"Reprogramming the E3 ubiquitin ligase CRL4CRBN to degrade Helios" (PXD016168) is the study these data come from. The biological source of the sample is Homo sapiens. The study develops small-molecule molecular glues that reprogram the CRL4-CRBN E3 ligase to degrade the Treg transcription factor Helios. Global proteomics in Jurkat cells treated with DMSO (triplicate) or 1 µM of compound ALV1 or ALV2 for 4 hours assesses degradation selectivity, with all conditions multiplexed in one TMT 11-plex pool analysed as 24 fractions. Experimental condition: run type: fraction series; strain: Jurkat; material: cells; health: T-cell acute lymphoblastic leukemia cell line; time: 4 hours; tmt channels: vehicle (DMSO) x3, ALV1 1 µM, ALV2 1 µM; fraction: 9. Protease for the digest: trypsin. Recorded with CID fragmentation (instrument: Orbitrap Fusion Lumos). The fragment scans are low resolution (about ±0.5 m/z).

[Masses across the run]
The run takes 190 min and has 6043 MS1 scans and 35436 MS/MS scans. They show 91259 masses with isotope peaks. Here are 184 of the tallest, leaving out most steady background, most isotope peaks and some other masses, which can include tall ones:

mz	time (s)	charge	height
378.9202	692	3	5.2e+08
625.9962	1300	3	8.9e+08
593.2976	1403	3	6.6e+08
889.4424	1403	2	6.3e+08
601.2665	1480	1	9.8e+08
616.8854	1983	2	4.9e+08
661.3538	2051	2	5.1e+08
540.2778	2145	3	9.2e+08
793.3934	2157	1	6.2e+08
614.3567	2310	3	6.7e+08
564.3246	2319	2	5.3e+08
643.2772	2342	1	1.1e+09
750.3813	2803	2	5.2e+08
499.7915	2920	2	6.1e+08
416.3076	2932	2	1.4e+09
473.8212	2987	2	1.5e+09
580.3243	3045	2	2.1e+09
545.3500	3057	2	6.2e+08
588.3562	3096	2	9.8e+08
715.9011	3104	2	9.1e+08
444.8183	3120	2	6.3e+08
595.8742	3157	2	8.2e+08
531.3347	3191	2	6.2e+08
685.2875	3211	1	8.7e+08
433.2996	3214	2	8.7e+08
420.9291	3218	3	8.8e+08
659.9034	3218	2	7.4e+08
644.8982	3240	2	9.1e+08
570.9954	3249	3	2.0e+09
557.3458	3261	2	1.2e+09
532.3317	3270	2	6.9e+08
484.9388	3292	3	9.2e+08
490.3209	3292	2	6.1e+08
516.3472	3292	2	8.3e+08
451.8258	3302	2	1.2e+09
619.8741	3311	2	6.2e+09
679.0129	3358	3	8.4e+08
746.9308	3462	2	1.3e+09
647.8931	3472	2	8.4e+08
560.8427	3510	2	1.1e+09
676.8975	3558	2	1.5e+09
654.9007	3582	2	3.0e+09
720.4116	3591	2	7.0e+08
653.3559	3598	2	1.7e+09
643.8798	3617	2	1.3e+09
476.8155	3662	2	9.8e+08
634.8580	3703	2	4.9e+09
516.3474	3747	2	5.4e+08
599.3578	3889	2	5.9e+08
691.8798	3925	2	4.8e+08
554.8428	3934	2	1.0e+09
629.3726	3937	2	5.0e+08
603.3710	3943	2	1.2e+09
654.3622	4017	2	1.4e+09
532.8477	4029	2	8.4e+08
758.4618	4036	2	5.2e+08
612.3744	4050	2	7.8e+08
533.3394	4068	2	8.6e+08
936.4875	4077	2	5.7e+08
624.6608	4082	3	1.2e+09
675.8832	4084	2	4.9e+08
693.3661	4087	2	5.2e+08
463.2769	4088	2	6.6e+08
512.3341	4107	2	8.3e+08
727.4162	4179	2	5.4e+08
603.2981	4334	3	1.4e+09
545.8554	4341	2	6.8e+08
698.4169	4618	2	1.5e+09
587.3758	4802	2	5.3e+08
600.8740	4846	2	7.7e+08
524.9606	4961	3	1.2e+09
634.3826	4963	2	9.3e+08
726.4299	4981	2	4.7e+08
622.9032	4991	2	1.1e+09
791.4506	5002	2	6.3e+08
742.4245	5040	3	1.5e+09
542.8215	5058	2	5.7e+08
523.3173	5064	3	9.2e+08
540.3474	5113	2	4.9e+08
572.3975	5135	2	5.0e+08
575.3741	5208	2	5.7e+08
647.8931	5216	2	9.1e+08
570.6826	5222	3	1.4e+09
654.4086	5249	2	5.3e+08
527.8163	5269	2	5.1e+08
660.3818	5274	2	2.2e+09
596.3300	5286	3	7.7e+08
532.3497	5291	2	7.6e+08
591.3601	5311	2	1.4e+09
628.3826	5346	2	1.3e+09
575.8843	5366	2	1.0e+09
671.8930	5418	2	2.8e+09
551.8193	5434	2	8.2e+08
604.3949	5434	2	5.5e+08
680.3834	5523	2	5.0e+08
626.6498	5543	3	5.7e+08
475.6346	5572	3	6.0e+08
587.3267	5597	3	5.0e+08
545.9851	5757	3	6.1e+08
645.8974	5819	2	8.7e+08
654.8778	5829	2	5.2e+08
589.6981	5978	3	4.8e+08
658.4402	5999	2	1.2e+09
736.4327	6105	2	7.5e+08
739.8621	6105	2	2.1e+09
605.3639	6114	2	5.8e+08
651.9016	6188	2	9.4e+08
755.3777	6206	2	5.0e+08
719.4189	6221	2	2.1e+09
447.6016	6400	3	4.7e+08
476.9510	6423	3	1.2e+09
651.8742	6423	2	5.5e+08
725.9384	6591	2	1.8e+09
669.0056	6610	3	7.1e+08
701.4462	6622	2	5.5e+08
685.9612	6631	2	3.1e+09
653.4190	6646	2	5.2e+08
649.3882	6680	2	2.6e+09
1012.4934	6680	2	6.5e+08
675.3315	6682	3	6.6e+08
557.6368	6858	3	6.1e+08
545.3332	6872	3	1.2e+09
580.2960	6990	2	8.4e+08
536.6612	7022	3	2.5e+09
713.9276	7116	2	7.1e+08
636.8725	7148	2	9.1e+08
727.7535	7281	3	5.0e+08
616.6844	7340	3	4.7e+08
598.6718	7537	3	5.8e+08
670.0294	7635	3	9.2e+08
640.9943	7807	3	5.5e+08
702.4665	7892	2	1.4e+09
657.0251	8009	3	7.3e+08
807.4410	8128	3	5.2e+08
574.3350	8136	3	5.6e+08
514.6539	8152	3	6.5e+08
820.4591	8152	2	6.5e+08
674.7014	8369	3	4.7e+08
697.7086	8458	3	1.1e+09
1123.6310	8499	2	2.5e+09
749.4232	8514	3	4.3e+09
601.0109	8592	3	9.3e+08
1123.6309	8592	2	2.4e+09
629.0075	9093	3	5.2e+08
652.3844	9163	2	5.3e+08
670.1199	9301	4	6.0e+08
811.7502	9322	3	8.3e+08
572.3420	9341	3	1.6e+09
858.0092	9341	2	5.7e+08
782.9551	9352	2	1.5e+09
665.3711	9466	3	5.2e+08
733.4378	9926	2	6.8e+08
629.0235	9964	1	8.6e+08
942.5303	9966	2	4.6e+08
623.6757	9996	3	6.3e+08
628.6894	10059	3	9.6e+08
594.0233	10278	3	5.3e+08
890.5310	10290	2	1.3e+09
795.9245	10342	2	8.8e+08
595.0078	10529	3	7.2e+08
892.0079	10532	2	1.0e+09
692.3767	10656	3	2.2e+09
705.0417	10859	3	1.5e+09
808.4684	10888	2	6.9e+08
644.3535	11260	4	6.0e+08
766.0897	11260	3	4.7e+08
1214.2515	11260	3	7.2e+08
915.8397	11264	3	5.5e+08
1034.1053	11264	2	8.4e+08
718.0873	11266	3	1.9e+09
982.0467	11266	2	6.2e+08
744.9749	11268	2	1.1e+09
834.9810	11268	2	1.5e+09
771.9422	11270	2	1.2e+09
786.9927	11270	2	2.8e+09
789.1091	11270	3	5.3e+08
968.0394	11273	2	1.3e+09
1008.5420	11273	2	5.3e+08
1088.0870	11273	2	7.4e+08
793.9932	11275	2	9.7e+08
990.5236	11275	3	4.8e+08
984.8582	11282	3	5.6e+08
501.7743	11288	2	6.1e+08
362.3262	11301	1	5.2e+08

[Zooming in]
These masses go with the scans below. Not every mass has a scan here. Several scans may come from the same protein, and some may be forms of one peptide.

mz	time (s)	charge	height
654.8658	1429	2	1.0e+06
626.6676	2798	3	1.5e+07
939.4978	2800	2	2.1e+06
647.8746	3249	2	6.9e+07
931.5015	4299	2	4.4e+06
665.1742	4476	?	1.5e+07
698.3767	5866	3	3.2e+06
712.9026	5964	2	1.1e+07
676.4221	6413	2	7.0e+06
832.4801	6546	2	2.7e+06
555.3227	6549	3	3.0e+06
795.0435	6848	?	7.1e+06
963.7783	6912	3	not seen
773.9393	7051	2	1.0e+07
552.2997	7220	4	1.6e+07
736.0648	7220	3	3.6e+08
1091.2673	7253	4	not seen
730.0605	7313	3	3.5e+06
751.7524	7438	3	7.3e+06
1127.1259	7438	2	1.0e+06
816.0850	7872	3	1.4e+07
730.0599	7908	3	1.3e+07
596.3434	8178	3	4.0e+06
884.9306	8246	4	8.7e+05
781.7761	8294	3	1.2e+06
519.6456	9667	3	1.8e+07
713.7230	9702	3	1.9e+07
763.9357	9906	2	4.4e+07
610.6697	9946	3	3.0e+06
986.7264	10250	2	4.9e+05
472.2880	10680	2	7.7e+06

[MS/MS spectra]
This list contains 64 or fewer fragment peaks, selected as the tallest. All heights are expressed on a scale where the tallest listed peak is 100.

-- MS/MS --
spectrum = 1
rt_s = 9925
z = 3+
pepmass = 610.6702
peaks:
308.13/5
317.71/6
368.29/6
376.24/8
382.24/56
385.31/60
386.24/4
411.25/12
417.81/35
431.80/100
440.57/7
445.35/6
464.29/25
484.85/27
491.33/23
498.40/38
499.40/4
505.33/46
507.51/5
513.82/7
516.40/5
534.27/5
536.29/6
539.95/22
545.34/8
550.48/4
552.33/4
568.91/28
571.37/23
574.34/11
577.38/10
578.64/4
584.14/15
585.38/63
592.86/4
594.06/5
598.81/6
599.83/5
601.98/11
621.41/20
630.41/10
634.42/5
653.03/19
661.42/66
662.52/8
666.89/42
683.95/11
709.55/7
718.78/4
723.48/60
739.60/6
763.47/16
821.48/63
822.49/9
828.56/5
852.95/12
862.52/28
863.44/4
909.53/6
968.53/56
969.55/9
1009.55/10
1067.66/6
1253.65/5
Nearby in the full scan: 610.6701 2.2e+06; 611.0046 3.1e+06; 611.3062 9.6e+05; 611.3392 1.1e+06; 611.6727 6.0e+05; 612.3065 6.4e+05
Identified fragments:
* 431.80 = b6^2+
* 661.42 = y5
* 821.48 = y6
* 585.38 = b8^2+
* 723.48 = b10^2+
* 385.31 = y3
* 968.53 = y7
* 382.24 = b5^2+
* 505.33 = b7^2+
* 666.89 = b9^2+
* 498.40 = y4
* 862.52 = b6
* 484.85 = y7^2+
* 464.29 = b2
* 763.47 = b5
* 411.25 = y6^2+
* 683.95 = y11^2+
* 1009.55 = b7
* 577.38 = b3
* 822.49 = y6 isotope
* 969.55 = y7 isotope
* 662.52 = y5 isotope
* 1067.66 = y8
* 598.81 = y9^2+
* 368.29 = y3-NH3
* 317.71 = b4^2+
* 534.27 = y8^2+
* 1253.65 = y10
* 634.42 = b4
* 828.56 = b12^2+
* 863.44 = b6 isotope
* 386.24 = y3 isotope
* 499.40 = y4 isotope
Possible sequences:
- [+229.1629]-PHIGEVFC[+57.0215]YLPLR: 99%

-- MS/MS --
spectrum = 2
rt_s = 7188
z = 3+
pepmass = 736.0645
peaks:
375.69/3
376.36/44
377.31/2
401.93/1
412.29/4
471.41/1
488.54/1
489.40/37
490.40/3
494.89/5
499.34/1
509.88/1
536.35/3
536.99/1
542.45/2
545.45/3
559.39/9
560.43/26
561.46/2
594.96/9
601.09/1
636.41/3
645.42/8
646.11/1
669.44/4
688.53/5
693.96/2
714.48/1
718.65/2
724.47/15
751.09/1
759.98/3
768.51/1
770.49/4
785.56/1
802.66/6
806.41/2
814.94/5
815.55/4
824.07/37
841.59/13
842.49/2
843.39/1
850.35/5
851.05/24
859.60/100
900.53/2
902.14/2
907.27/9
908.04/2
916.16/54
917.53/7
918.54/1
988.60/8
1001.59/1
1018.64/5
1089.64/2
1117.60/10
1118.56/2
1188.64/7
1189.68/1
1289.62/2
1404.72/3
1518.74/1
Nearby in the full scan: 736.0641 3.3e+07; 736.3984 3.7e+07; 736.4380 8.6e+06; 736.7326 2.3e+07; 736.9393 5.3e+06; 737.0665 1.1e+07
Identified fragments:
* 859.60 = b15^2+
* 916.16 = b16^2+
* 376.36 = y1
* 824.07 = b14^2+
* 489.40 = y2
* 560.43 = y3
* 841.59 = b7
* 1117.60 = b9
* 594.96 = b10^2+
* 907.27 = b16-H2O^2+
* 559.39 = b9^2+
* 645.42 = b11^2+
* 988.60 = b8
* 1188.64 = b10
* 917.53 = y6
* 802.66 = y5
* 494.89 = b8^2+
* 688.53 = y4
* 814.94 = b14-H2O^2+
* 1018.64 = y7
* 669.44 = b5
* 770.49 = b6
* 636.41 = b11-H2O^2+
* 759.98 = b13^2+
* 545.45 = y8^2+
* 536.35 = y8-H2O^2+
* 1404.72 = b12
* 490.40 = y2 isotope
* 377.31 = y1 isotope
* 1089.64 = y8
* 1289.62 = b11
* 561.46 = y3 isotope
* 842.49 = b7 isotope
* 1118.56 = b9 isotope
* 499.34 = b3
* 1189.68 = b10 isotope
* 1518.74 = b13
* 918.54 = y6 isotope
Possible sequences:
- [+229.1629]-GPDGLTAFEATDNQAIK[+229.1629]: 99%

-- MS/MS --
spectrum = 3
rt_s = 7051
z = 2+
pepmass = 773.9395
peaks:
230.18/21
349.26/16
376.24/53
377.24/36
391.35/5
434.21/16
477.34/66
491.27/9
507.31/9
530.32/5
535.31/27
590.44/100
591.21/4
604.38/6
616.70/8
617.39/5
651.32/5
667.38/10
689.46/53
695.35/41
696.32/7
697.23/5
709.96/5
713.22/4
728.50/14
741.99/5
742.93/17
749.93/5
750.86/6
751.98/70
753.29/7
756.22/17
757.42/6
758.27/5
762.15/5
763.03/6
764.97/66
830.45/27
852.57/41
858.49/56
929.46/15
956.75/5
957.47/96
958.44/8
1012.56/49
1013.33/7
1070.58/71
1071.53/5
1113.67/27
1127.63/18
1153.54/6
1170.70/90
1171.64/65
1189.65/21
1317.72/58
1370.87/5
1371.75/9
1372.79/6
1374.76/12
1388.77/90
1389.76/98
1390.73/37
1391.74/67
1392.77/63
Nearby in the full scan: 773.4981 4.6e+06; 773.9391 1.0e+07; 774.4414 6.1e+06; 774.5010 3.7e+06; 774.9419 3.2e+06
Identified fragments:
* 590.44 = y3
* 957.47 = b6
* 1170.70 = y8
* 1070.58 = b7
* 764.97 = parent-H2O^2+
* 477.34 = y2
* 858.49 = b5
* 376.24 = y1
* 689.46 = y4
* 1012.56 = y6
* 695.35 = b4
* 852.57 = y5
* 830.45 = a5
* 535.31 = b3
* 1113.67 = y7
* 434.21 = b2
* 349.26 = a1
* 929.46 = a6
* 667.38 = a4
* 507.31 = a3
* 958.44 = b6 isotope
* 696.32 = b4 isotope
* 1071.53 = b7 isotope
Possible sequences:
- [+229.1629]-FGTC[+57.0215]YVLTK[+229.1629]: 99%

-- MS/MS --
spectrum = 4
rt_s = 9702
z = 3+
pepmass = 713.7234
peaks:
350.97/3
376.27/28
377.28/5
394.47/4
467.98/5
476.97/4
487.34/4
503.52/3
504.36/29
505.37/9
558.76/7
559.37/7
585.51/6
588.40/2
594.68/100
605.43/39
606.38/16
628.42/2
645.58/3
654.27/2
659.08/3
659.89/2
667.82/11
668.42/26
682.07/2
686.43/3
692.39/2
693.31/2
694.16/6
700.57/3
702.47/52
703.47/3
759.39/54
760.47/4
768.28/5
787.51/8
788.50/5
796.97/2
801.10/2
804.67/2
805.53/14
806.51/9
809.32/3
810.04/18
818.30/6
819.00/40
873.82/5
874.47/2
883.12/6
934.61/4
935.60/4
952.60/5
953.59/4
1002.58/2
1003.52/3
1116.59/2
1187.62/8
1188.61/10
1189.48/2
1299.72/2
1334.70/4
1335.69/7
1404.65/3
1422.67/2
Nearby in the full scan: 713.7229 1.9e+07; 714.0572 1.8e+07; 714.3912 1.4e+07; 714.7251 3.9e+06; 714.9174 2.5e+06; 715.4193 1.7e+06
Identified fragments:
* 594.68 = b9^2+
* 759.39 = b5
* 702.47 = b11-H2O^2+
* 605.43 = y3
* 504.36 = y2
* 376.27 = y1
* 606.38 = y3 isotope
* 805.53 = y5
* 667.82 = b10^2+
* 505.37 = y2 isotope
* 806.51 = y5 isotope
* 1187.62 = b9
* 787.51 = y5-H2O
* 558.76 = b8^2+
* 377.28 = y1 isotope
* 952.60 = y6
* 1334.70 = b10
* 760.47 = b5 isotope
* 935.60 = y6-NH3
* 934.61 = y6-H2O
* 700.57 = y4-H2O
* 1404.65 = b11-NH3
* 1002.58 = b7
* 588.40 = y3-NH3
* 874.47 = b6
* 628.42 = b4
* 1116.59 = b8
Possible sequences:
- [+229.1629]-VGELMDQNAFSLTQK[+229.1629]: 99%

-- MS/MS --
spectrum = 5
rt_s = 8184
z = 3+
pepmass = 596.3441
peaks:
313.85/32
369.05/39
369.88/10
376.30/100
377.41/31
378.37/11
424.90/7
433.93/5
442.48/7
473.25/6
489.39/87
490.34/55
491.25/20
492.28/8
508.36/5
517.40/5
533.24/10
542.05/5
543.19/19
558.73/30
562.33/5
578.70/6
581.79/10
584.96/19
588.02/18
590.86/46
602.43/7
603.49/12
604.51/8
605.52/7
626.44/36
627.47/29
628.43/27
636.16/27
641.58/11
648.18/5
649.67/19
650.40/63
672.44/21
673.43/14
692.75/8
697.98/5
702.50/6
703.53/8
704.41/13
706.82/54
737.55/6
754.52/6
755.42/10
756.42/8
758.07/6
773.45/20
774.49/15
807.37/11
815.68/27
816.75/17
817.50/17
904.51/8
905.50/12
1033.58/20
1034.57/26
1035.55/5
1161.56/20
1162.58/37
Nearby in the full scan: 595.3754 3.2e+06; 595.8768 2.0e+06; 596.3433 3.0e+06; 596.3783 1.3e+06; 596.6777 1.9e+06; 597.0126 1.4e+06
Identified fragments:
* 376.30 = y1
* 489.39 = y2
* 706.82 = b10^2+
* 626.44 = y3
* 313.85 = y3^2+
* 377.41 = y1 isotope
* 558.73 = y7^2+
* 672.44 = b4
* 1033.58 = b7
* 1161.56 = b8
* 773.45 = b5
* 581.79 = b8^2+
* 755.42 = b5-H2O
* 904.51 = b6
* 442.48 = y5^2+
* 737.55 = y4-NH3
* 754.52 = y4
* 517.40 = b7^2+
Possible sequences:
- [+229.1629]-SIIETMEQHLK[+229.1629]: 99%

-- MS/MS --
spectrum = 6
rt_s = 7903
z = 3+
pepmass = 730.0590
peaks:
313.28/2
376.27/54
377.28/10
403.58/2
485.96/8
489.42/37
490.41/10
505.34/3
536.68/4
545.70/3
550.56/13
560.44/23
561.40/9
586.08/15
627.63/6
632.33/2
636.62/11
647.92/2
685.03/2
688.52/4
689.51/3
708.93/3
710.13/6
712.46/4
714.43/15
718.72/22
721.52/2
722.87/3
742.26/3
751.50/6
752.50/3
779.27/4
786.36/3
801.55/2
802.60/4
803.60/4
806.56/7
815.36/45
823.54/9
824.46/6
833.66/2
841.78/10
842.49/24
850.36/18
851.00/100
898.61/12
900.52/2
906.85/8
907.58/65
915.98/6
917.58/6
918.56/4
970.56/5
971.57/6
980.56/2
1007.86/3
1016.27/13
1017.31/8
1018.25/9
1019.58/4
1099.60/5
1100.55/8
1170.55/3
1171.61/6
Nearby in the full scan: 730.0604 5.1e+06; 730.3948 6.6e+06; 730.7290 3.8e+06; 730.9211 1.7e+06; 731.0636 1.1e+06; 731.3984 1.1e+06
Identified fragments:
* 376.27 = y1
* 815.36 = b14^2+
* 489.42 = y2
* 560.44 = y3
* 718.72 = y11^2+
* 850.36 = b15^2+
* 586.08 = b10^2+
* 550.56 = b9^2+
* 636.62 = b11^2+
* 377.28 = y1 isotope
* 490.41 = y2 isotope
* 561.40 = y3 isotope
* 823.54 = b7
* 485.96 = b8^2+
* 917.58 = y6
* 824.46 = b7 isotope
* 970.56 = b8
* 1099.60 = b9
* 802.60 = y5
* 918.56 = y6 isotope
* 688.52 = y4
* 1170.55 = b10
* 900.52 = y6-NH3
Possible sequences:
- [+229.1629]-GPD[-18.0106]GLTAFEATDNQAIK[+229.1629]: 50%
- [+229.1629]-GPDGLT[-18.0106]AFEATDNQAIK[+229.1629]: 35%
- anything else: 15%

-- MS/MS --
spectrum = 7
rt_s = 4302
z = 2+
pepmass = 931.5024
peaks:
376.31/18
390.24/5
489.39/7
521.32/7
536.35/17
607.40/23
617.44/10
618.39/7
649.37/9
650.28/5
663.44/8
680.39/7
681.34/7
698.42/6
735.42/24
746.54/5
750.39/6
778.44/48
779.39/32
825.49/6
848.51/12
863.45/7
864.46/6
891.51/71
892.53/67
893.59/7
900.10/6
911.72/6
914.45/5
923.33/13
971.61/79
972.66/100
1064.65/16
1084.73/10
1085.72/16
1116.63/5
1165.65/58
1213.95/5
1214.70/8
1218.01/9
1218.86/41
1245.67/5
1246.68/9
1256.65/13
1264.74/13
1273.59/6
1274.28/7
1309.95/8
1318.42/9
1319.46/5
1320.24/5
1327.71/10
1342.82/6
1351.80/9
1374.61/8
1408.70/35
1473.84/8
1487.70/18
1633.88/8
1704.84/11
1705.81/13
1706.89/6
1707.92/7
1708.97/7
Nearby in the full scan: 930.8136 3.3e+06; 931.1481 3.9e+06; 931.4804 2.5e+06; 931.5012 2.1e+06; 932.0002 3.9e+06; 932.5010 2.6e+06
Identified fragments:
* 971.61 = y6
* 891.51 = b5
* 778.44 = b4
* 607.40 = y8^2+
* 376.31 = y1
* 617.44 = y3
* 1084.73 = y7
* 649.37 = b3
* 521.32 = b2
* 489.39 = y2
* 863.45 = a5
* 750.39 = a4
* 746.54 = y4
* 1245.67 = b8
* 390.24 = b1
* 1116.63 = b7
Possible sequences:
- [+229.1629]-C[+57.0215]MQEIPQEQIK[+229.1629]: 99%

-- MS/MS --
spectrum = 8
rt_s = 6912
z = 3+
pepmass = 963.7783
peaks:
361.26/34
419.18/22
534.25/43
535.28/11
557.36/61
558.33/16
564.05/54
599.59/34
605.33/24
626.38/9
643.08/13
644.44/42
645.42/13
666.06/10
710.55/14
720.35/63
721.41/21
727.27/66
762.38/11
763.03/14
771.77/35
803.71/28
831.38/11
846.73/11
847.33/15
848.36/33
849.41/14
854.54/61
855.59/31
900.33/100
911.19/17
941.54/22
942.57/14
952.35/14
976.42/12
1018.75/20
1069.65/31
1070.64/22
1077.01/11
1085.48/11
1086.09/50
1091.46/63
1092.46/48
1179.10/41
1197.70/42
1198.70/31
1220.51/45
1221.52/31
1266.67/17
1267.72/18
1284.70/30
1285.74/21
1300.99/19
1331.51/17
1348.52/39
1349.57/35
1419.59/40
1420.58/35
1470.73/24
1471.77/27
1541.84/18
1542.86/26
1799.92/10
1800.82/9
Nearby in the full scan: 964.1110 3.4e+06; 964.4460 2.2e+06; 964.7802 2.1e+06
Identified fragments:
* 900.33 = b15^2+
* 720.35 = y6
* 1091.46 = y9
* 557.36 = b3
* 854.54 = b6
* 1092.46 = y9 isotope
* 1220.51 = y10
* 534.25 = y4
* 644.44 = b4
* 1197.70 = b10
* 1419.59 = y12
* 1348.52 = y11
* 771.77 = b13^2+
* 1349.57 = y11 isotope
* 1420.58 = y12 isotope
* 361.26 = b1
* 848.36 = y7
* 855.59 = b6 isotope
* 1221.52 = y10 isotope
* 1069.65 = b8
* 1198.70 = b10 isotope
* 1284.70 = b11
* 803.71 = y13^2+
* 1471.77 = b12 isotope
* 1470.73 = b12
* 605.33 = y5
* 941.54 = b7
* 1070.64 = b8 isotope
* 419.18 = y3
* 721.41 = y6 isotope
* 1285.74 = b11 isotope
* 1018.75 = y18^2+
* 1300.99 = b22^2+
* 1541.84 = b13
* 1267.72 = b11-NH3
* 1266.67 = b11-H2O
* 911.19 = y16^2+
* 1331.51 = y11-NH3
* 558.33 = b3 isotope
* 847.33 = y14^2+
* 942.57 = b7 isotope
* 710.55 = y12^2+
* 849.41 = y7 isotope
* 643.08 = b11^2+
* 645.42 = b4 isotope
* 976.42 = y8
* 535.28 = y4 isotope
* 1085.48 = b18^2+
* 831.38 = y7-NH3
* 1077.01 = b18-H2O^2+ or b18-NH3^2+
* 626.38 = b4-H2O
Possible sequences:
- [+229.1629]-MPVSPISQGASWAQEDQQDADEDR: 99%

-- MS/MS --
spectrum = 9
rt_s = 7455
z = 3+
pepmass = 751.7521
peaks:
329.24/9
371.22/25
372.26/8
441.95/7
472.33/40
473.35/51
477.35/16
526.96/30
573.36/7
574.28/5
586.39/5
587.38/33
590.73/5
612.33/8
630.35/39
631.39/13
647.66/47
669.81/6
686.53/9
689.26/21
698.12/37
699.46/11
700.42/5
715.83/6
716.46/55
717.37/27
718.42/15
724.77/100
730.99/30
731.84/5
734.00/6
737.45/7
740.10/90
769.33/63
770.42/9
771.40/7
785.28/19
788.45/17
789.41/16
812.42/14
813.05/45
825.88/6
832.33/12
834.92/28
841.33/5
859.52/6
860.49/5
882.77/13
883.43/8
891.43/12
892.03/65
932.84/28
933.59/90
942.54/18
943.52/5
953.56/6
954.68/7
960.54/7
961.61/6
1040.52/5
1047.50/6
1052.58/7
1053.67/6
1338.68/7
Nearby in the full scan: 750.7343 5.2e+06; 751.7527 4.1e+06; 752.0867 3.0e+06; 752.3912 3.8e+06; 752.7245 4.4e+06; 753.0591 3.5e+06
Identified fragments:
* 769.33 = b14^2+
* 647.66 = b11^2+
* 472.33 = y4
* 630.35 = y6
* 698.12 = b12^2+
* 526.96 = b9^2+
* 717.37 = y7
* 371.22 = y3
* 788.45 = y8
* 477.35 = b8^2+
* 718.42 = y7 isotope
* 812.42 = b15^2+
* 631.39 = y6 isotope
* 882.77 = b17-H2O^2+
* 891.43 = b17^2+
* 699.46 = y7-H2O
* 686.53 = y14^2+
* 329.24 = b1
* 612.33 = y6-H2O
* 372.26 = y3 isotope
* 573.36 = y5
* 960.54 = y10
* 1052.58 = b9
* 953.56 = b8
* 859.52 = y9
Possible sequences:
- [+229.1629]-VPGNVDAAVQLTAASGTTPVR: 99%

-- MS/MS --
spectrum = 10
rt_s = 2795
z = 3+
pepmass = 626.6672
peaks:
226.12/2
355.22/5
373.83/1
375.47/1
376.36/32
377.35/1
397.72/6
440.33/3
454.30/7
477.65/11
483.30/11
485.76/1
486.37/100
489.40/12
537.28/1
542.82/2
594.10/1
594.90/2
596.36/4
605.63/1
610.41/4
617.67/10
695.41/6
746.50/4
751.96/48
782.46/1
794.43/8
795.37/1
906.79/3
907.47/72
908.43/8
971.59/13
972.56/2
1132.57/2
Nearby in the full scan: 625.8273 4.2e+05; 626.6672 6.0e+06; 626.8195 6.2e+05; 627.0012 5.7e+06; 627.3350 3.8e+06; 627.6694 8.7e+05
Relative to scan 7, this peptide measures about 15.99 Da heavier. The peaks in common include that scan's y1, y2, y3, y4 and y6. Moved by the same mass: that scan's b2 to 537.28, b4 to 794.43, b5 to 907.47, b7 to 1132.57.
Identified fragments:
* 486.37 = y6^2+
* 907.47 = b5
* 751.96 = b10^2+
* 376.36 = y1
* 971.59 = y6
* 489.40 = y2
* 477.65 = y6-H2O^2+ or y6-NH3^2+
* 617.67 = y3
* 908.43 = b5 isotope
* 794.43 = b4
* 454.30 = b5^2+
* 397.72 = b4^2+
* 695.41 = b9^2+
* 746.50 = y4
* 972.56 = y6 isotope
* 542.82 = y7^2+
* 1132.57 = b7
* 537.28 = b2
* 795.37 = b4 isotope
* 377.35 = y1 isotope
Possible sequences:
- [+229.1629]-C[+57.0215]M[+15.9949]QEIPQEQIK[+229.1629]: 99%

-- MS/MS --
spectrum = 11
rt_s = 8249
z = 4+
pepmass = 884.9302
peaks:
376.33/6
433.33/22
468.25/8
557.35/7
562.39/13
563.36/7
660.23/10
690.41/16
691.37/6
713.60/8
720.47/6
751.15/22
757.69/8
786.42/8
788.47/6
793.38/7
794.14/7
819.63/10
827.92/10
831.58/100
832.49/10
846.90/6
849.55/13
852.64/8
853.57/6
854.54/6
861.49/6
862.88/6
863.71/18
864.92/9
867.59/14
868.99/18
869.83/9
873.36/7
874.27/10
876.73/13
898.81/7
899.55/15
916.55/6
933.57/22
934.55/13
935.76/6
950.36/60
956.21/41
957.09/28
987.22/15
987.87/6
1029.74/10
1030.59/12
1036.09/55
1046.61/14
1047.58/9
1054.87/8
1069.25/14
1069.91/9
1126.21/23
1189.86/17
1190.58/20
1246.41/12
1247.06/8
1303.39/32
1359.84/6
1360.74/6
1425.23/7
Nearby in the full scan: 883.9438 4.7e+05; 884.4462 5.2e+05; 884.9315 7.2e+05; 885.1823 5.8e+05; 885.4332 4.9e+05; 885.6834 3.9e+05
Identified fragments:
* 956.21 = b15^2+
* 433.33 = y2
* 933.57 = y6
* 1189.86 = b19^2+
* 690.41 = y4
* 1069.25 = b17^2+
* 1046.61 = y7
* 562.39 = y3
* 934.55 = y6 isotope
* 1246.41 = b20^2+
* 819.63 = y5
* 1047.58 = y7 isotope
* 563.36 = y3 isotope
* 376.33 = y1
* 1359.84 = b22^2+
* 691.37 = y4 isotope
* 916.55 = y6-NH3
Possible sequences:
- [+229.1629]-DFTSFSTHNC[+57.0215]SGPENPELQILNEQEGK[+229.1629]: 99%

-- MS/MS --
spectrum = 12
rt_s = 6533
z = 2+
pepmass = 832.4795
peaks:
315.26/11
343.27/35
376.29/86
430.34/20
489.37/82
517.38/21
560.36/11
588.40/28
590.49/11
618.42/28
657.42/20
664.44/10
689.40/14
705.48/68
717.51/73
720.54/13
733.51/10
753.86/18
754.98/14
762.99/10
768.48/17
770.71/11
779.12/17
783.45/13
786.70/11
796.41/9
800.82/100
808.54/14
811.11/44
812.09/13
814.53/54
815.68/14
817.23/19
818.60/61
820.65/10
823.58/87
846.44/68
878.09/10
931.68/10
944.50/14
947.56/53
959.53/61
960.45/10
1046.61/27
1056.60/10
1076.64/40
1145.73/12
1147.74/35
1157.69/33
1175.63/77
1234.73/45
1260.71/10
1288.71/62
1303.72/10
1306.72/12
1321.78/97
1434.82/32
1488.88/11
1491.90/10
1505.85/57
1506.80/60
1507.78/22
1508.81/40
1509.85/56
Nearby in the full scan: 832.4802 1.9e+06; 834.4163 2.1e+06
Identified fragments:
* 1321.78 = y10
* 823.58 = parent-H2O^2+
* 376.29 = y1
* 489.37 = y2 or a3
* 1175.63 = b9
* 717.51 = b5
* 846.44 = b6
* 705.48 = y4
* 1288.71 = b10
* 818.60 = y5
* 959.53 = b7
* 947.56 = y6
* 1234.73 = y9
* 1076.64 = y7
* 343.27 = b1
* 1147.74 = y8
* 618.42 = y3
* 588.40 = b4
* 1046.61 = b8
* 517.38 = b3
* 430.34 = b2
* 689.40 = a5
* 560.36 = a4
* 315.26 = a1
* 1260.71 = a10
* 960.45 = b7 isotope
* 1303.72 = y10-H2O
Possible sequences:
- [+229.1629]-LSSAEELSEIK[+229.1629]: 99%

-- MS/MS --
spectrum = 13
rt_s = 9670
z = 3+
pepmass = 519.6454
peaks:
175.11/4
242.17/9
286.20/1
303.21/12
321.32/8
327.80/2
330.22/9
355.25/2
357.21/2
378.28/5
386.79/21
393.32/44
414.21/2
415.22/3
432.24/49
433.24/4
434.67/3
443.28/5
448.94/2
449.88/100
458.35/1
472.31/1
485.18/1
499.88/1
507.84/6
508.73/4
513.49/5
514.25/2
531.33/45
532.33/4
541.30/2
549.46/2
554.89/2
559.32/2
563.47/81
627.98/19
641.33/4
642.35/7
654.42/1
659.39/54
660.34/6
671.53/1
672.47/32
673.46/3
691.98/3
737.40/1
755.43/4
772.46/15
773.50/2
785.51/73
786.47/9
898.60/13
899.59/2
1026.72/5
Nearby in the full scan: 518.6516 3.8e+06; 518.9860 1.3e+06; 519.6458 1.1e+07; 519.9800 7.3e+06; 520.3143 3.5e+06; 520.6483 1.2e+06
Identified fragments:
* 449.88 = b6^2+
* 563.47 = b8^2+
* 785.51 = b5
* 659.39 = y5
* 432.24 = y3
* 531.33 = y4
* 393.32 = b5^2+
* 672.47 = b4
* 386.79 = y6^2+
* 627.98 = b9^2+
* 772.46 = y6
* 898.60 = b6
* 303.21 = y2
* 330.22 = y5^2+
* 786.47 = b5 isotope
* 321.32 = y5-H2O^2+
* 642.35 = y5-NH3
* 660.34 = y5 isotope
* 443.28 = y7^2+
* 1026.72 = b7
* 433.24 = y3 isotope
* 532.33 = y4 isotope
* 641.33 = y5-H2O
* 755.43 = y6-NH3
* 175.11 = y1
* 691.98 = b10^2+
* 415.22 = y3-NH3
* 673.46 = b4 isotope
* 559.32 = b3
* 414.21 = y3-H2O
* 773.50 = y6 isotope
* 899.59 = b6 isotope
* 472.31 = b2
Possible sequences:
- [+229.1629]-ELSLLLQVEQR: 99%

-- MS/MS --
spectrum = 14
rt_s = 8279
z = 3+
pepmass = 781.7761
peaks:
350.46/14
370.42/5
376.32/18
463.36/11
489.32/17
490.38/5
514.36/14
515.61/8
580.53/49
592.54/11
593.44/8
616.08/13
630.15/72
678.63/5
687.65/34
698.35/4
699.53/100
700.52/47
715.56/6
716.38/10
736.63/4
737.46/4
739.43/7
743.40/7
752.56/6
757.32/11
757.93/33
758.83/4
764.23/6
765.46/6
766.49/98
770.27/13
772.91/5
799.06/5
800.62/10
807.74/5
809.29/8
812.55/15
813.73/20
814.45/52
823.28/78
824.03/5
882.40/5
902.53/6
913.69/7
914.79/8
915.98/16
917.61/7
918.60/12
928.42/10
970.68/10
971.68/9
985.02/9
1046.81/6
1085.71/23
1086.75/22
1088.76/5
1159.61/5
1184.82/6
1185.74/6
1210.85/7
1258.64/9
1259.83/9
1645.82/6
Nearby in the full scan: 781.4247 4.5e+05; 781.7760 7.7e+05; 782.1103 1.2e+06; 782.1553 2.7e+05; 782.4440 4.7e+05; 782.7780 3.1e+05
Identified fragments:
* 699.53 = y4
* 766.49 = b11^2+
* 823.28 = b12^2+
* 630.15 = b8^2+
* 580.53 = b7^2+
* 700.52 = y4 isotope
* 687.65 = b9^2+
* 1085.71 = y8
* 376.32 = y1
* 489.32 = y2
* 915.98 = y14^2+
* 812.55 = y5
* 514.36 = b2
* 350.46 = y4^2+
* 757.32 = b11-H2O^2+
* 928.42 = b14^2+
* 970.68 = y7
* 1258.64 = b8
* 985.02 = b15^2+
* 1259.83 = b8 isotope
* 515.61 = b6^2+
* 913.69 = y6
* 739.43 = b4
* 902.53 = b5
* 1184.82 = y9
* 490.38 = y2 isotope
* 370.42 = b4^2+
* 1159.61 = b7
Possible sequences:
- [+229.1629]-FHPQYQEVN[+0.9840]GTLPLIK[+229.1629]: 98%

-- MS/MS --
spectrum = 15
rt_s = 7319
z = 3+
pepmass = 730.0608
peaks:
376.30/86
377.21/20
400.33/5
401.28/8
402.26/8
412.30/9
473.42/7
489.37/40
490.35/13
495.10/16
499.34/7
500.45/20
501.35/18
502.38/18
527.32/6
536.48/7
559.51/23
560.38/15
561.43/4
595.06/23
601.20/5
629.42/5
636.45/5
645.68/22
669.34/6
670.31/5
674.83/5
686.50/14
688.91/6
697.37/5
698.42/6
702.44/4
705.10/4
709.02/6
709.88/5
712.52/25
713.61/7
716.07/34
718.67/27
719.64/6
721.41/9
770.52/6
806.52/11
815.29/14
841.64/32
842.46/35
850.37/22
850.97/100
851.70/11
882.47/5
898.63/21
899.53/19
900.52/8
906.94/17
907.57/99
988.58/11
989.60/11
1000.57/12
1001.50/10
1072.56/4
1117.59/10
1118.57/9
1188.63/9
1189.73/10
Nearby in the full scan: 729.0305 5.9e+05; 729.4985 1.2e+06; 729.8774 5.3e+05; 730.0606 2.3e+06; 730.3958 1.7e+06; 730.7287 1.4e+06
Against scan 2, the neutral mass is about 18.01 Da lighter. Shared peaks include that scan's b9, b9^2+, b10, b10^2+, b11^2+, y1, y2 and y3. Moved by the same mass, divided by the ion's charge: that scan's b15^2+ to 850.37, b16^2+ to 906.94, y6 to 899.53, y7 to 1000.57, y8^2+ to 536.48.
Identified fragments:
* 376.30 = y1
* 489.37 = y2
* 841.64 = b15-H2O^2+ or b7
* 595.06 = b10^2+
* 559.51 = b9^2+
* 645.68 = b11^2+
* 850.37 = b15^2+
* 377.21 = y1 isotope
* 899.53 = y6
* 906.94 = b16^2+
* 495.10 = b8^2+
* 560.38 = y3
* 490.35 = y2 isotope
* 1000.57 = y7
* 988.58 = b8
* 1117.59 = b9
* 1188.63 = b10
* 1118.57 = b9 isotope
* 900.52 = y6 isotope
* 499.34 = b3
* 536.48 = y8^2+
* 669.34 = b5
* 770.52 = b6
* 527.32 = y8-H2O^2+
* 882.47 = y6-NH3
* 636.45 = b11-H2O^2+
* 674.83 = y10^2+
* 561.43 = y3 isotope
Possible sequences:
- [+229.1629]-GPDGLTAFEATD[-18.0106]NQAIK[+229.1629]: 70%
- [+229.1629]-GPDGLTAFEAT[-18.0106]DNQAIK[+229.1629]: 15%
- anything else: 15%

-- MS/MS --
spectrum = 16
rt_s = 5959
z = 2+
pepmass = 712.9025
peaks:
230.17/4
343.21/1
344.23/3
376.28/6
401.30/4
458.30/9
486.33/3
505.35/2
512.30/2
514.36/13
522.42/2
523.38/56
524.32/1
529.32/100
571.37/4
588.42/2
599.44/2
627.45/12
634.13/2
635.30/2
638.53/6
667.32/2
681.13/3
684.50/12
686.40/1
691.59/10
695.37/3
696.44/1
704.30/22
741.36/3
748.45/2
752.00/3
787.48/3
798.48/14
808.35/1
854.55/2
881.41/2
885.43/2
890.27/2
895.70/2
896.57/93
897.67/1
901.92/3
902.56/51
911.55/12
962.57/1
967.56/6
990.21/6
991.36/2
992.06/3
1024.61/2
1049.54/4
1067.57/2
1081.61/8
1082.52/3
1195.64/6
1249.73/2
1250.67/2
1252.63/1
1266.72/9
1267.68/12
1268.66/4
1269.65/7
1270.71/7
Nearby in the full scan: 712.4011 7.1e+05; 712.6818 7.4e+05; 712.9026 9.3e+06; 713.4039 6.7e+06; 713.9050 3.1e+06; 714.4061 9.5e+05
Identified fragments:
* 523.38 = y2
* 902.56 = b6
* 798.48 = y4
* 514.36 = b3
* 627.45 = b4
* 911.55 = y5
* 1081.61 = y7
* 638.53 = y3
* 376.28 = y1
* 401.30 = b2
* 1049.54 = b7
* 486.33 = a3
* 344.23 = b1
* 1082.52 = y7 isotope
* 787.48 = b5
* 1024.61 = y6
* 885.43 = b6-NH3
* 505.35 = y2-H2O
* 524.32 = y2 isotope
Possible sequences:
- [+229.1629]-NGLIC[+57.0215]DFK[+229.1629]: 99%

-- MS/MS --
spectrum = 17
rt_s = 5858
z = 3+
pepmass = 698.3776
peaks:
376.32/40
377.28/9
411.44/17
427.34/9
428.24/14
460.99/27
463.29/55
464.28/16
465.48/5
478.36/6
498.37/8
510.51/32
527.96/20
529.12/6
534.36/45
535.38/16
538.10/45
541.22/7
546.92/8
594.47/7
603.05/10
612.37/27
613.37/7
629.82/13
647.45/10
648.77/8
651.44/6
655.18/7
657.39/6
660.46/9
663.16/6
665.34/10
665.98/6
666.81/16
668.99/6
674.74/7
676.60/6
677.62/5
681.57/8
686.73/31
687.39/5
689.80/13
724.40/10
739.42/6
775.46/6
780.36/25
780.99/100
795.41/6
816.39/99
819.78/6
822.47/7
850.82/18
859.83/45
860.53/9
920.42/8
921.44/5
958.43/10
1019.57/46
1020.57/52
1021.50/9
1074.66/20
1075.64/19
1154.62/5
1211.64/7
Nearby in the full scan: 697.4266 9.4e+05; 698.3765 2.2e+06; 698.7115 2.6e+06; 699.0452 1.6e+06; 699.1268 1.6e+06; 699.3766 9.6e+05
Identified fragments:
* 816.39 = b13^2+
* 463.29 = y2
* 1019.57 = b7
* 859.83 = b14^2+
* 534.36 = y3
* 538.10 = y8^2+
* 376.32 = y1
* 510.51 = b7^2+
* 460.99 = b6^2+
* 780.36 = b12^2+
* 1074.66 = y8
* 411.44 = b5^2+
* 464.28 = y2 isotope
* 535.38 = y3 isotope
* 428.24 = b2-H2O
* 647.45 = y4
* 377.28 = y1 isotope
* 920.42 = b6
* 594.47 = b9^2+
* 775.46 = y5
* 657.39 = b4-NH3
* 921.44 = b6 isotope
Possible sequences:
- [+229.1629]-ESNNM[+15.9949]VVPAMQLASK[+229.1629]: 99%

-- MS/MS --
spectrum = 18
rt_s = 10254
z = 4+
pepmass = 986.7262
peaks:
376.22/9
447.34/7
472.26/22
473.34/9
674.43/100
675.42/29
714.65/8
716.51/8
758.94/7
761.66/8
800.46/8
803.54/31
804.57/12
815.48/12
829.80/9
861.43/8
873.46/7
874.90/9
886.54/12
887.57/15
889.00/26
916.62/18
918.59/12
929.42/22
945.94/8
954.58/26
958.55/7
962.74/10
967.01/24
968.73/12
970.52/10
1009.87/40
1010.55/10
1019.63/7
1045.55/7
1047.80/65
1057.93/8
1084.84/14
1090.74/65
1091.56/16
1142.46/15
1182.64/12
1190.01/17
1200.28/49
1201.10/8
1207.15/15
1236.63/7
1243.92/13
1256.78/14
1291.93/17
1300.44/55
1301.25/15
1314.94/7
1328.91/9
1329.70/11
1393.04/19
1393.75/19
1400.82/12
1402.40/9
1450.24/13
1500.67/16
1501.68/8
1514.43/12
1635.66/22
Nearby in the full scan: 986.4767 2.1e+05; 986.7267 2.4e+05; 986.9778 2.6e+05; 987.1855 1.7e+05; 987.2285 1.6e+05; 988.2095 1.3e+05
Identified fragments:
* 674.43 = y4
* 1300.44 = b22^2+
* 1200.28 = b20^2+
* 803.54 = y5
* 675.42 = y4 isotope
* 1635.66 = b28^2+
* 1393.04 = b24^2+
* 916.62 = y6
* 1243.92 = b21^2+ or y21^2+
* 804.57 = y5 isotope
* 1514.43 = b26^2+
* 1328.91 = b23^2+
* 376.22 = y1
* 1057.93 = b17^2+
* 1045.55 = y7
Possible sequences:
- [+229.1629]-QFDTVSGSIYEDSC[+57.0215]ASHGPMSLGELELEPNSK[+229.1629] via the M+1 peak: 70%
- [+229.1629]-Q[+0.9840]FDTVSGSIYEDSC[+57.0215]ASHGPMSLGELELEPNSK[+229.1629]: 15%

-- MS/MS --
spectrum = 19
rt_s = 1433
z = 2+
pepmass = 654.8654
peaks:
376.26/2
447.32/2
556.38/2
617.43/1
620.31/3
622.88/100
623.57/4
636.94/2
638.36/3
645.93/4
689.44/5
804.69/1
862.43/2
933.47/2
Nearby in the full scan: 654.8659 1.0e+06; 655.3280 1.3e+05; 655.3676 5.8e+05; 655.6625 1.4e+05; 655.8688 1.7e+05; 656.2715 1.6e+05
Identified fragments:
* 689.44 = y4
* 645.93 = parent-H2O^2+
* 620.31 = b3
* 376.26 = y1
Possible sequences:
- [+229.1629]-QDM[+15.9949]LAEK[+229.1629]: 50%
- [+229.1629]-QDFPSEK[+229.1629]: 30%
- [+229.1629]-AM[+15.9949]GDAEIK[+229.1629]: 5%

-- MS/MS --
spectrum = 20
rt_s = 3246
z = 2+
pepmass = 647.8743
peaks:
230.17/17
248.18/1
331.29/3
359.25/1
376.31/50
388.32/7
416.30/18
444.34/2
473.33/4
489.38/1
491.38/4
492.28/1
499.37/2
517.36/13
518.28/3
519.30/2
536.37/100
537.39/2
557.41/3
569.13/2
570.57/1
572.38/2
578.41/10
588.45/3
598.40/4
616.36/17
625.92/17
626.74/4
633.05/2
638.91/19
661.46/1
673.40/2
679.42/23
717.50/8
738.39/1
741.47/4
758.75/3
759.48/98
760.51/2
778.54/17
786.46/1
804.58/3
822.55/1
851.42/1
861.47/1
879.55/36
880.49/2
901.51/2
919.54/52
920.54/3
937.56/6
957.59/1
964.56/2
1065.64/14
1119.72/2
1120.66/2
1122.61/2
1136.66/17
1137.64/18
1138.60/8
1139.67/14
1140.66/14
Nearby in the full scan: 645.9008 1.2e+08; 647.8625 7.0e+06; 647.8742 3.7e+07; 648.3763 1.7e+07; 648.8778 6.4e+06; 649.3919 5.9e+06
Identified fragments:
* 919.54 = b6
* 376.31 = y1
* 879.55 = y6
* 679.42 = y4
* 638.91 = parent-H2O^2+
* 416.30 = b1
* 616.36 = b3
* 778.54 = y5
* 517.36 = b2
* 578.41 = y3
* 717.50 = b4
* 388.32 = a1
* 598.40 = b3-H2O
* 491.38 = y2
* 473.33 = y2-H2O
* 518.28 = b2 isotope
* 804.58 = b5
* 920.54 = b6 isotope
* 588.45 = a3
* 331.29 = y4-H2O^2+
* 901.51 = b6-H2O
* 880.49 = y6 isotope
* 499.37 = b2-H2O
* 489.38 = a2
* 786.46 = b5-H2O
* 492.28 = y2 isotope
* 661.46 = y4-H2O
Possible sequences:
- [+229.1629]-WTVTSDK[+229.1629]: 99%

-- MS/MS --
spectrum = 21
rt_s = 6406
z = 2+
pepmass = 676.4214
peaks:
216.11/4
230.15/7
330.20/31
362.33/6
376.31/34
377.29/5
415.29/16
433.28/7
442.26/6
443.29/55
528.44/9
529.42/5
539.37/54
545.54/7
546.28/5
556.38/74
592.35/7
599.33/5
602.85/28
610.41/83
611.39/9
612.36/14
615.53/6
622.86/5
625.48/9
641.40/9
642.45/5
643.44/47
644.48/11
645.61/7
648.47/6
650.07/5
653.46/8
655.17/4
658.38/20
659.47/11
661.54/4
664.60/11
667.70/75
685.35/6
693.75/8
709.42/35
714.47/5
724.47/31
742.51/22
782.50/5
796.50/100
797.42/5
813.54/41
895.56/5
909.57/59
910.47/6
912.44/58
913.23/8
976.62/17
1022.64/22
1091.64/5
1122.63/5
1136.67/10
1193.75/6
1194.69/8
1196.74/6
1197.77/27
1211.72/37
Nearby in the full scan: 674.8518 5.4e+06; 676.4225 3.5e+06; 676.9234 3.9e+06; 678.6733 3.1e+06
Identified fragments:
* 796.50 = y5
* 667.70 = parent-H2O^2+
* 556.38 = b3
* 539.37 = b3-NH3
* 643.44 = b4
* 709.42 = y4
* 376.31 = y1
* 976.62 = b7
* 415.29 = y2-H2O
* 644.48 = b4 isotope
* 625.48 = b4-H2O
* 528.44 = a3
* 433.28 = y2
* 797.42 = y5 isotope
* 377.29 = y1 isotope
* 895.56 = y6
Possible sequences:
- [+229.1629]-VQVSLYGK[+229.1629]: 50%
- [+229.1629]-LVNSGIYK[+229.1629]: 20%
- anything else: 30%

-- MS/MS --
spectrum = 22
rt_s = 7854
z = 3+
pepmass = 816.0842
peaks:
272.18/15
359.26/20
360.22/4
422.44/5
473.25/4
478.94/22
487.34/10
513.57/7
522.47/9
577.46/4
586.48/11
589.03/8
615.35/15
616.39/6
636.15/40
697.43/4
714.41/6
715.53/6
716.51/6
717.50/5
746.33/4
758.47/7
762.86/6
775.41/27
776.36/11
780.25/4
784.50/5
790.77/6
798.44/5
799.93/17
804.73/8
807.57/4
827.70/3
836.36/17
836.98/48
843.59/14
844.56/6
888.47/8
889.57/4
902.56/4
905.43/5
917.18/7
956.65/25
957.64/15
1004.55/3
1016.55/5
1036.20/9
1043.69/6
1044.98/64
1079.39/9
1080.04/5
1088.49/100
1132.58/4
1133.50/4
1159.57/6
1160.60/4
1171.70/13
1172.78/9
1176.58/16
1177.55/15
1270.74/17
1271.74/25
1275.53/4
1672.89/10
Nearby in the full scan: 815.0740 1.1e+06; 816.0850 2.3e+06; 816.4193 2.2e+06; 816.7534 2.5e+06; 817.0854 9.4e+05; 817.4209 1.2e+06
Identified fragments:
* 1088.49 = b17^2+
* 1044.98 = b16^2+
* 636.15 = b10^2+
* 775.41 = y6
* 956.65 = b7
* 478.94 = b7^2+
* 359.26 = y3
* 1270.74 = b10
* 836.36 = b13^2+
* 1176.58 = y9
* 272.18 = y2
* 1177.55 = y9 isotope
* 615.35 = y5
* 957.64 = b7 isotope
* 843.59 = b6
* 1171.70 = b9
* 586.48 = b4 or b9^2+
* 776.36 = y6 isotope
* 487.34 = y4
* 522.47 = b8^2+
* 1172.78 = b9 isotope
* 888.47 = y7
* 589.03 = y9^2+
* 758.47 = y6-NH3
* 714.41 = b5
* 616.39 = y5 isotope
* 844.56 = b6 isotope
* 1159.57 = y9-NH3
* 1043.69 = b8
* 1016.55 = y8
* 473.25 = b3
* 780.25 = b12^2+
* 697.43 = b5-NH3
* 1275.53 = y10
* 577.46 = b9-H2O^2+
* 1160.60 = y9-NH3 isotope
* 360.22 = y3 isotope
* 889.57 = y7 isotope
* 827.70 = b13-H2O^2+
Possible sequences:
- [+229.1629]-ATALQEISQVC[+57.0215]QLC[+57.0215]QQSPR: 99%

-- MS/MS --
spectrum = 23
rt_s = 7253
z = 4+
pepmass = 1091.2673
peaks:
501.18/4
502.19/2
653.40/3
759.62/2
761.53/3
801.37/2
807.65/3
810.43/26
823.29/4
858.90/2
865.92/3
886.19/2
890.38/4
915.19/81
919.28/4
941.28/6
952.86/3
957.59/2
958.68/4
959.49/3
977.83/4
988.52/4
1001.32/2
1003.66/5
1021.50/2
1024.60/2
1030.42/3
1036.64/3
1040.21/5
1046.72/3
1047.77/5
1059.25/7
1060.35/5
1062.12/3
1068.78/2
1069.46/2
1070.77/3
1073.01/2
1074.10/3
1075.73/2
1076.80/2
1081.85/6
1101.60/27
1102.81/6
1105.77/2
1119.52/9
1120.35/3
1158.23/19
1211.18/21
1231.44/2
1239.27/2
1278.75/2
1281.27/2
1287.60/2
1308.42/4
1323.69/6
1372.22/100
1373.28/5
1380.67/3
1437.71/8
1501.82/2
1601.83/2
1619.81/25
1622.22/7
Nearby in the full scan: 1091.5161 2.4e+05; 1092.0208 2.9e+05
Identified fragments:
* 1372.22 = y26^2+
* 915.19 = y26^3+
* 1101.60 = b9-H2O
* 810.43 = b14^2+
* 1619.81 = b14
* 1211.18 = y23^2+
* 1119.52 = b9
* 1437.71 = y27^2+
* 1622.22 = y31^2+
* 919.28 = b7
* 653.40 = b5-H3PO4
* 1120.35 = b9 isotope
* 1501.82 = y28^2+
* 1021.50 = b9-H3PO4
Possible sequences:
- [+229.1629]-SGPIS[+79.9663]PASIPGSQMPPQPPGSQSESSSHPALSQSPMPQER: 80%
- anything else: 20%

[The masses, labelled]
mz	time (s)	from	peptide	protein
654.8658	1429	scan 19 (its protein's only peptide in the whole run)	[+229.1629]-QDM[+15.9949]LAEK[+229.1629] (uncertain)	GNAL, if the peptide is right (rests on one peptide)
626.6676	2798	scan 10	[+229.1629]-C[+57.0215]M[+15.9949]QEIPQEQIK[+229.1629]	MLKL
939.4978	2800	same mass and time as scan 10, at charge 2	[+229.1629]-C[+57.0215]M[+15.9949]QEIPQEQIK[+229.1629]	MLKL
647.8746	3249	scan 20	[+229.1629]-WTVTSDK[+229.1629]	NDUFAF1
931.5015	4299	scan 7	[+229.1629]-C[+57.0215]MQEIPQEQIK[+229.1629]	MLKL
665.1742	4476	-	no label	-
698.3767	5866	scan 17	[+229.1629]-ESNNM[+15.9949]VVPAMQLASK[+229.1629]	MAU2
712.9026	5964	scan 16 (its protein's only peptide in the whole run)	[+229.1629]-NGLIC[+57.0215]DFK[+229.1629]	GPBP1 (rests on one peptide)
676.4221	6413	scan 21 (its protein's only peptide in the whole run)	[+229.1629]-VQVSLYGK[+229.1629] (uncertain)	PTCH2, if the peptide is right (rests on one peptide)
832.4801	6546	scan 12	[+229.1629]-LSSAEELSEIK[+229.1629]	SACS
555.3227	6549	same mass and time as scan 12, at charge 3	[+229.1629]-LSSAEELSEIK[+229.1629]	SACS
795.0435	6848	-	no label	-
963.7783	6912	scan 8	[+229.1629]-MPVSPISQGASWAQEDQQDADEDR	MLKL
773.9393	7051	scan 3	[+229.1629]-FGTC[+57.0215]YVLTK[+229.1629]	SACS
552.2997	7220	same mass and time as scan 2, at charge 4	[+229.1629]-GPDGLTAFEATDNQAIK[+229.1629]	MTPN
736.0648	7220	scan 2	[+229.1629]-GPDGLTAFEATDNQAIK[+229.1629]	MTPN
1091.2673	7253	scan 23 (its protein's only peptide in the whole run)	[+229.1629]-SGPIS[+79.9663]PASIPGSQMPPQPPGSQSESSSHPALSQSPMPQER (uncertain)	ARID1B, if the peptide is right (rests on one peptide)
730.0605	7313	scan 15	[+229.1629]-GPDGLTAFEATD[-18.0106]NQAIK[+229.1629] (site uncertain)	MTPN
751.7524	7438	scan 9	[+229.1629]-VPGNVDAAVQLTAASGTTPVR	SACS
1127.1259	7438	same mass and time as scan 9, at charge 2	[+229.1629]-VPGNVDAAVQLTAASGTTPVR	SACS
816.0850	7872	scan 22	[+229.1629]-ATALQEISQVC[+57.0215]QLC[+57.0215]QQSPR	MAU2
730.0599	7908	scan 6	[+229.1629]-GPD[-18.0106]GLTAFEATDNQAIK[+229.1629] (only a guess)	MTPN, if the peptide is right
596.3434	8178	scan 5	[+229.1629]-SIIETMEQHLK[+229.1629]	TET2
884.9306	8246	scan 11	[+229.1629]-DFTSFSTHNC[+57.0215]SGPENPELQILNEQEGK[+229.1629]	TET2
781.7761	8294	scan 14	[+229.1629]-FHPQYQEVN[+0.9840]GTLPLIK[+229.1629]	SACS
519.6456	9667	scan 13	[+229.1629]-ELSLLLQVEQR	MLKL
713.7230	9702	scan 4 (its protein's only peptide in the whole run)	[+229.1629]-VGELMDQNAFSLTQK[+229.1629]	GTF2H5 (rests on one peptide)
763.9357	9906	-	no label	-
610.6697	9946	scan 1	[+229.1629]-PHIGEVFC[+57.0215]YLPLR	SACS
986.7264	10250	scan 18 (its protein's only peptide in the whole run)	[+229.1629]-QFDTVSGSIYEDSC[+57.0215]ASHGPMSLGELELEPNSK[+229.1629] via the M+1 peak (uncertain)	KIAA0586 (rests on one peptide)
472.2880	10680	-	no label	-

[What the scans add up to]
- Scans 1, 3, 9, 12 and 14: 5 peptides of Sacsin (SACS, Q9NZJ4). These scans cover residues 604-624, 1865-1877, 3426-3434, 3504-3514 and 3666-3681 of its 4579 residues.
- Scans 5 and 11: 2 peptides of Methylcytosine dioxygenase TET2 (TET2, Q6N021). These scans cover residues 162-188 and 1023-1033 of its 2002 residues.
- Scans 7, 8, 10 and 13: 3 peptides of Mixed lineage kinase domain-like protein (MLKL, Q8NB16). These scans cover residues 111-145 and 184-194 of its 471 residues.
- Scans 17 and 22: 2 peptides of MAU2 chromatid cohesion factor homolog (MAU2, Q9Y6X3). These scans cover residues 354-372 and 517-531 of its 613 residues.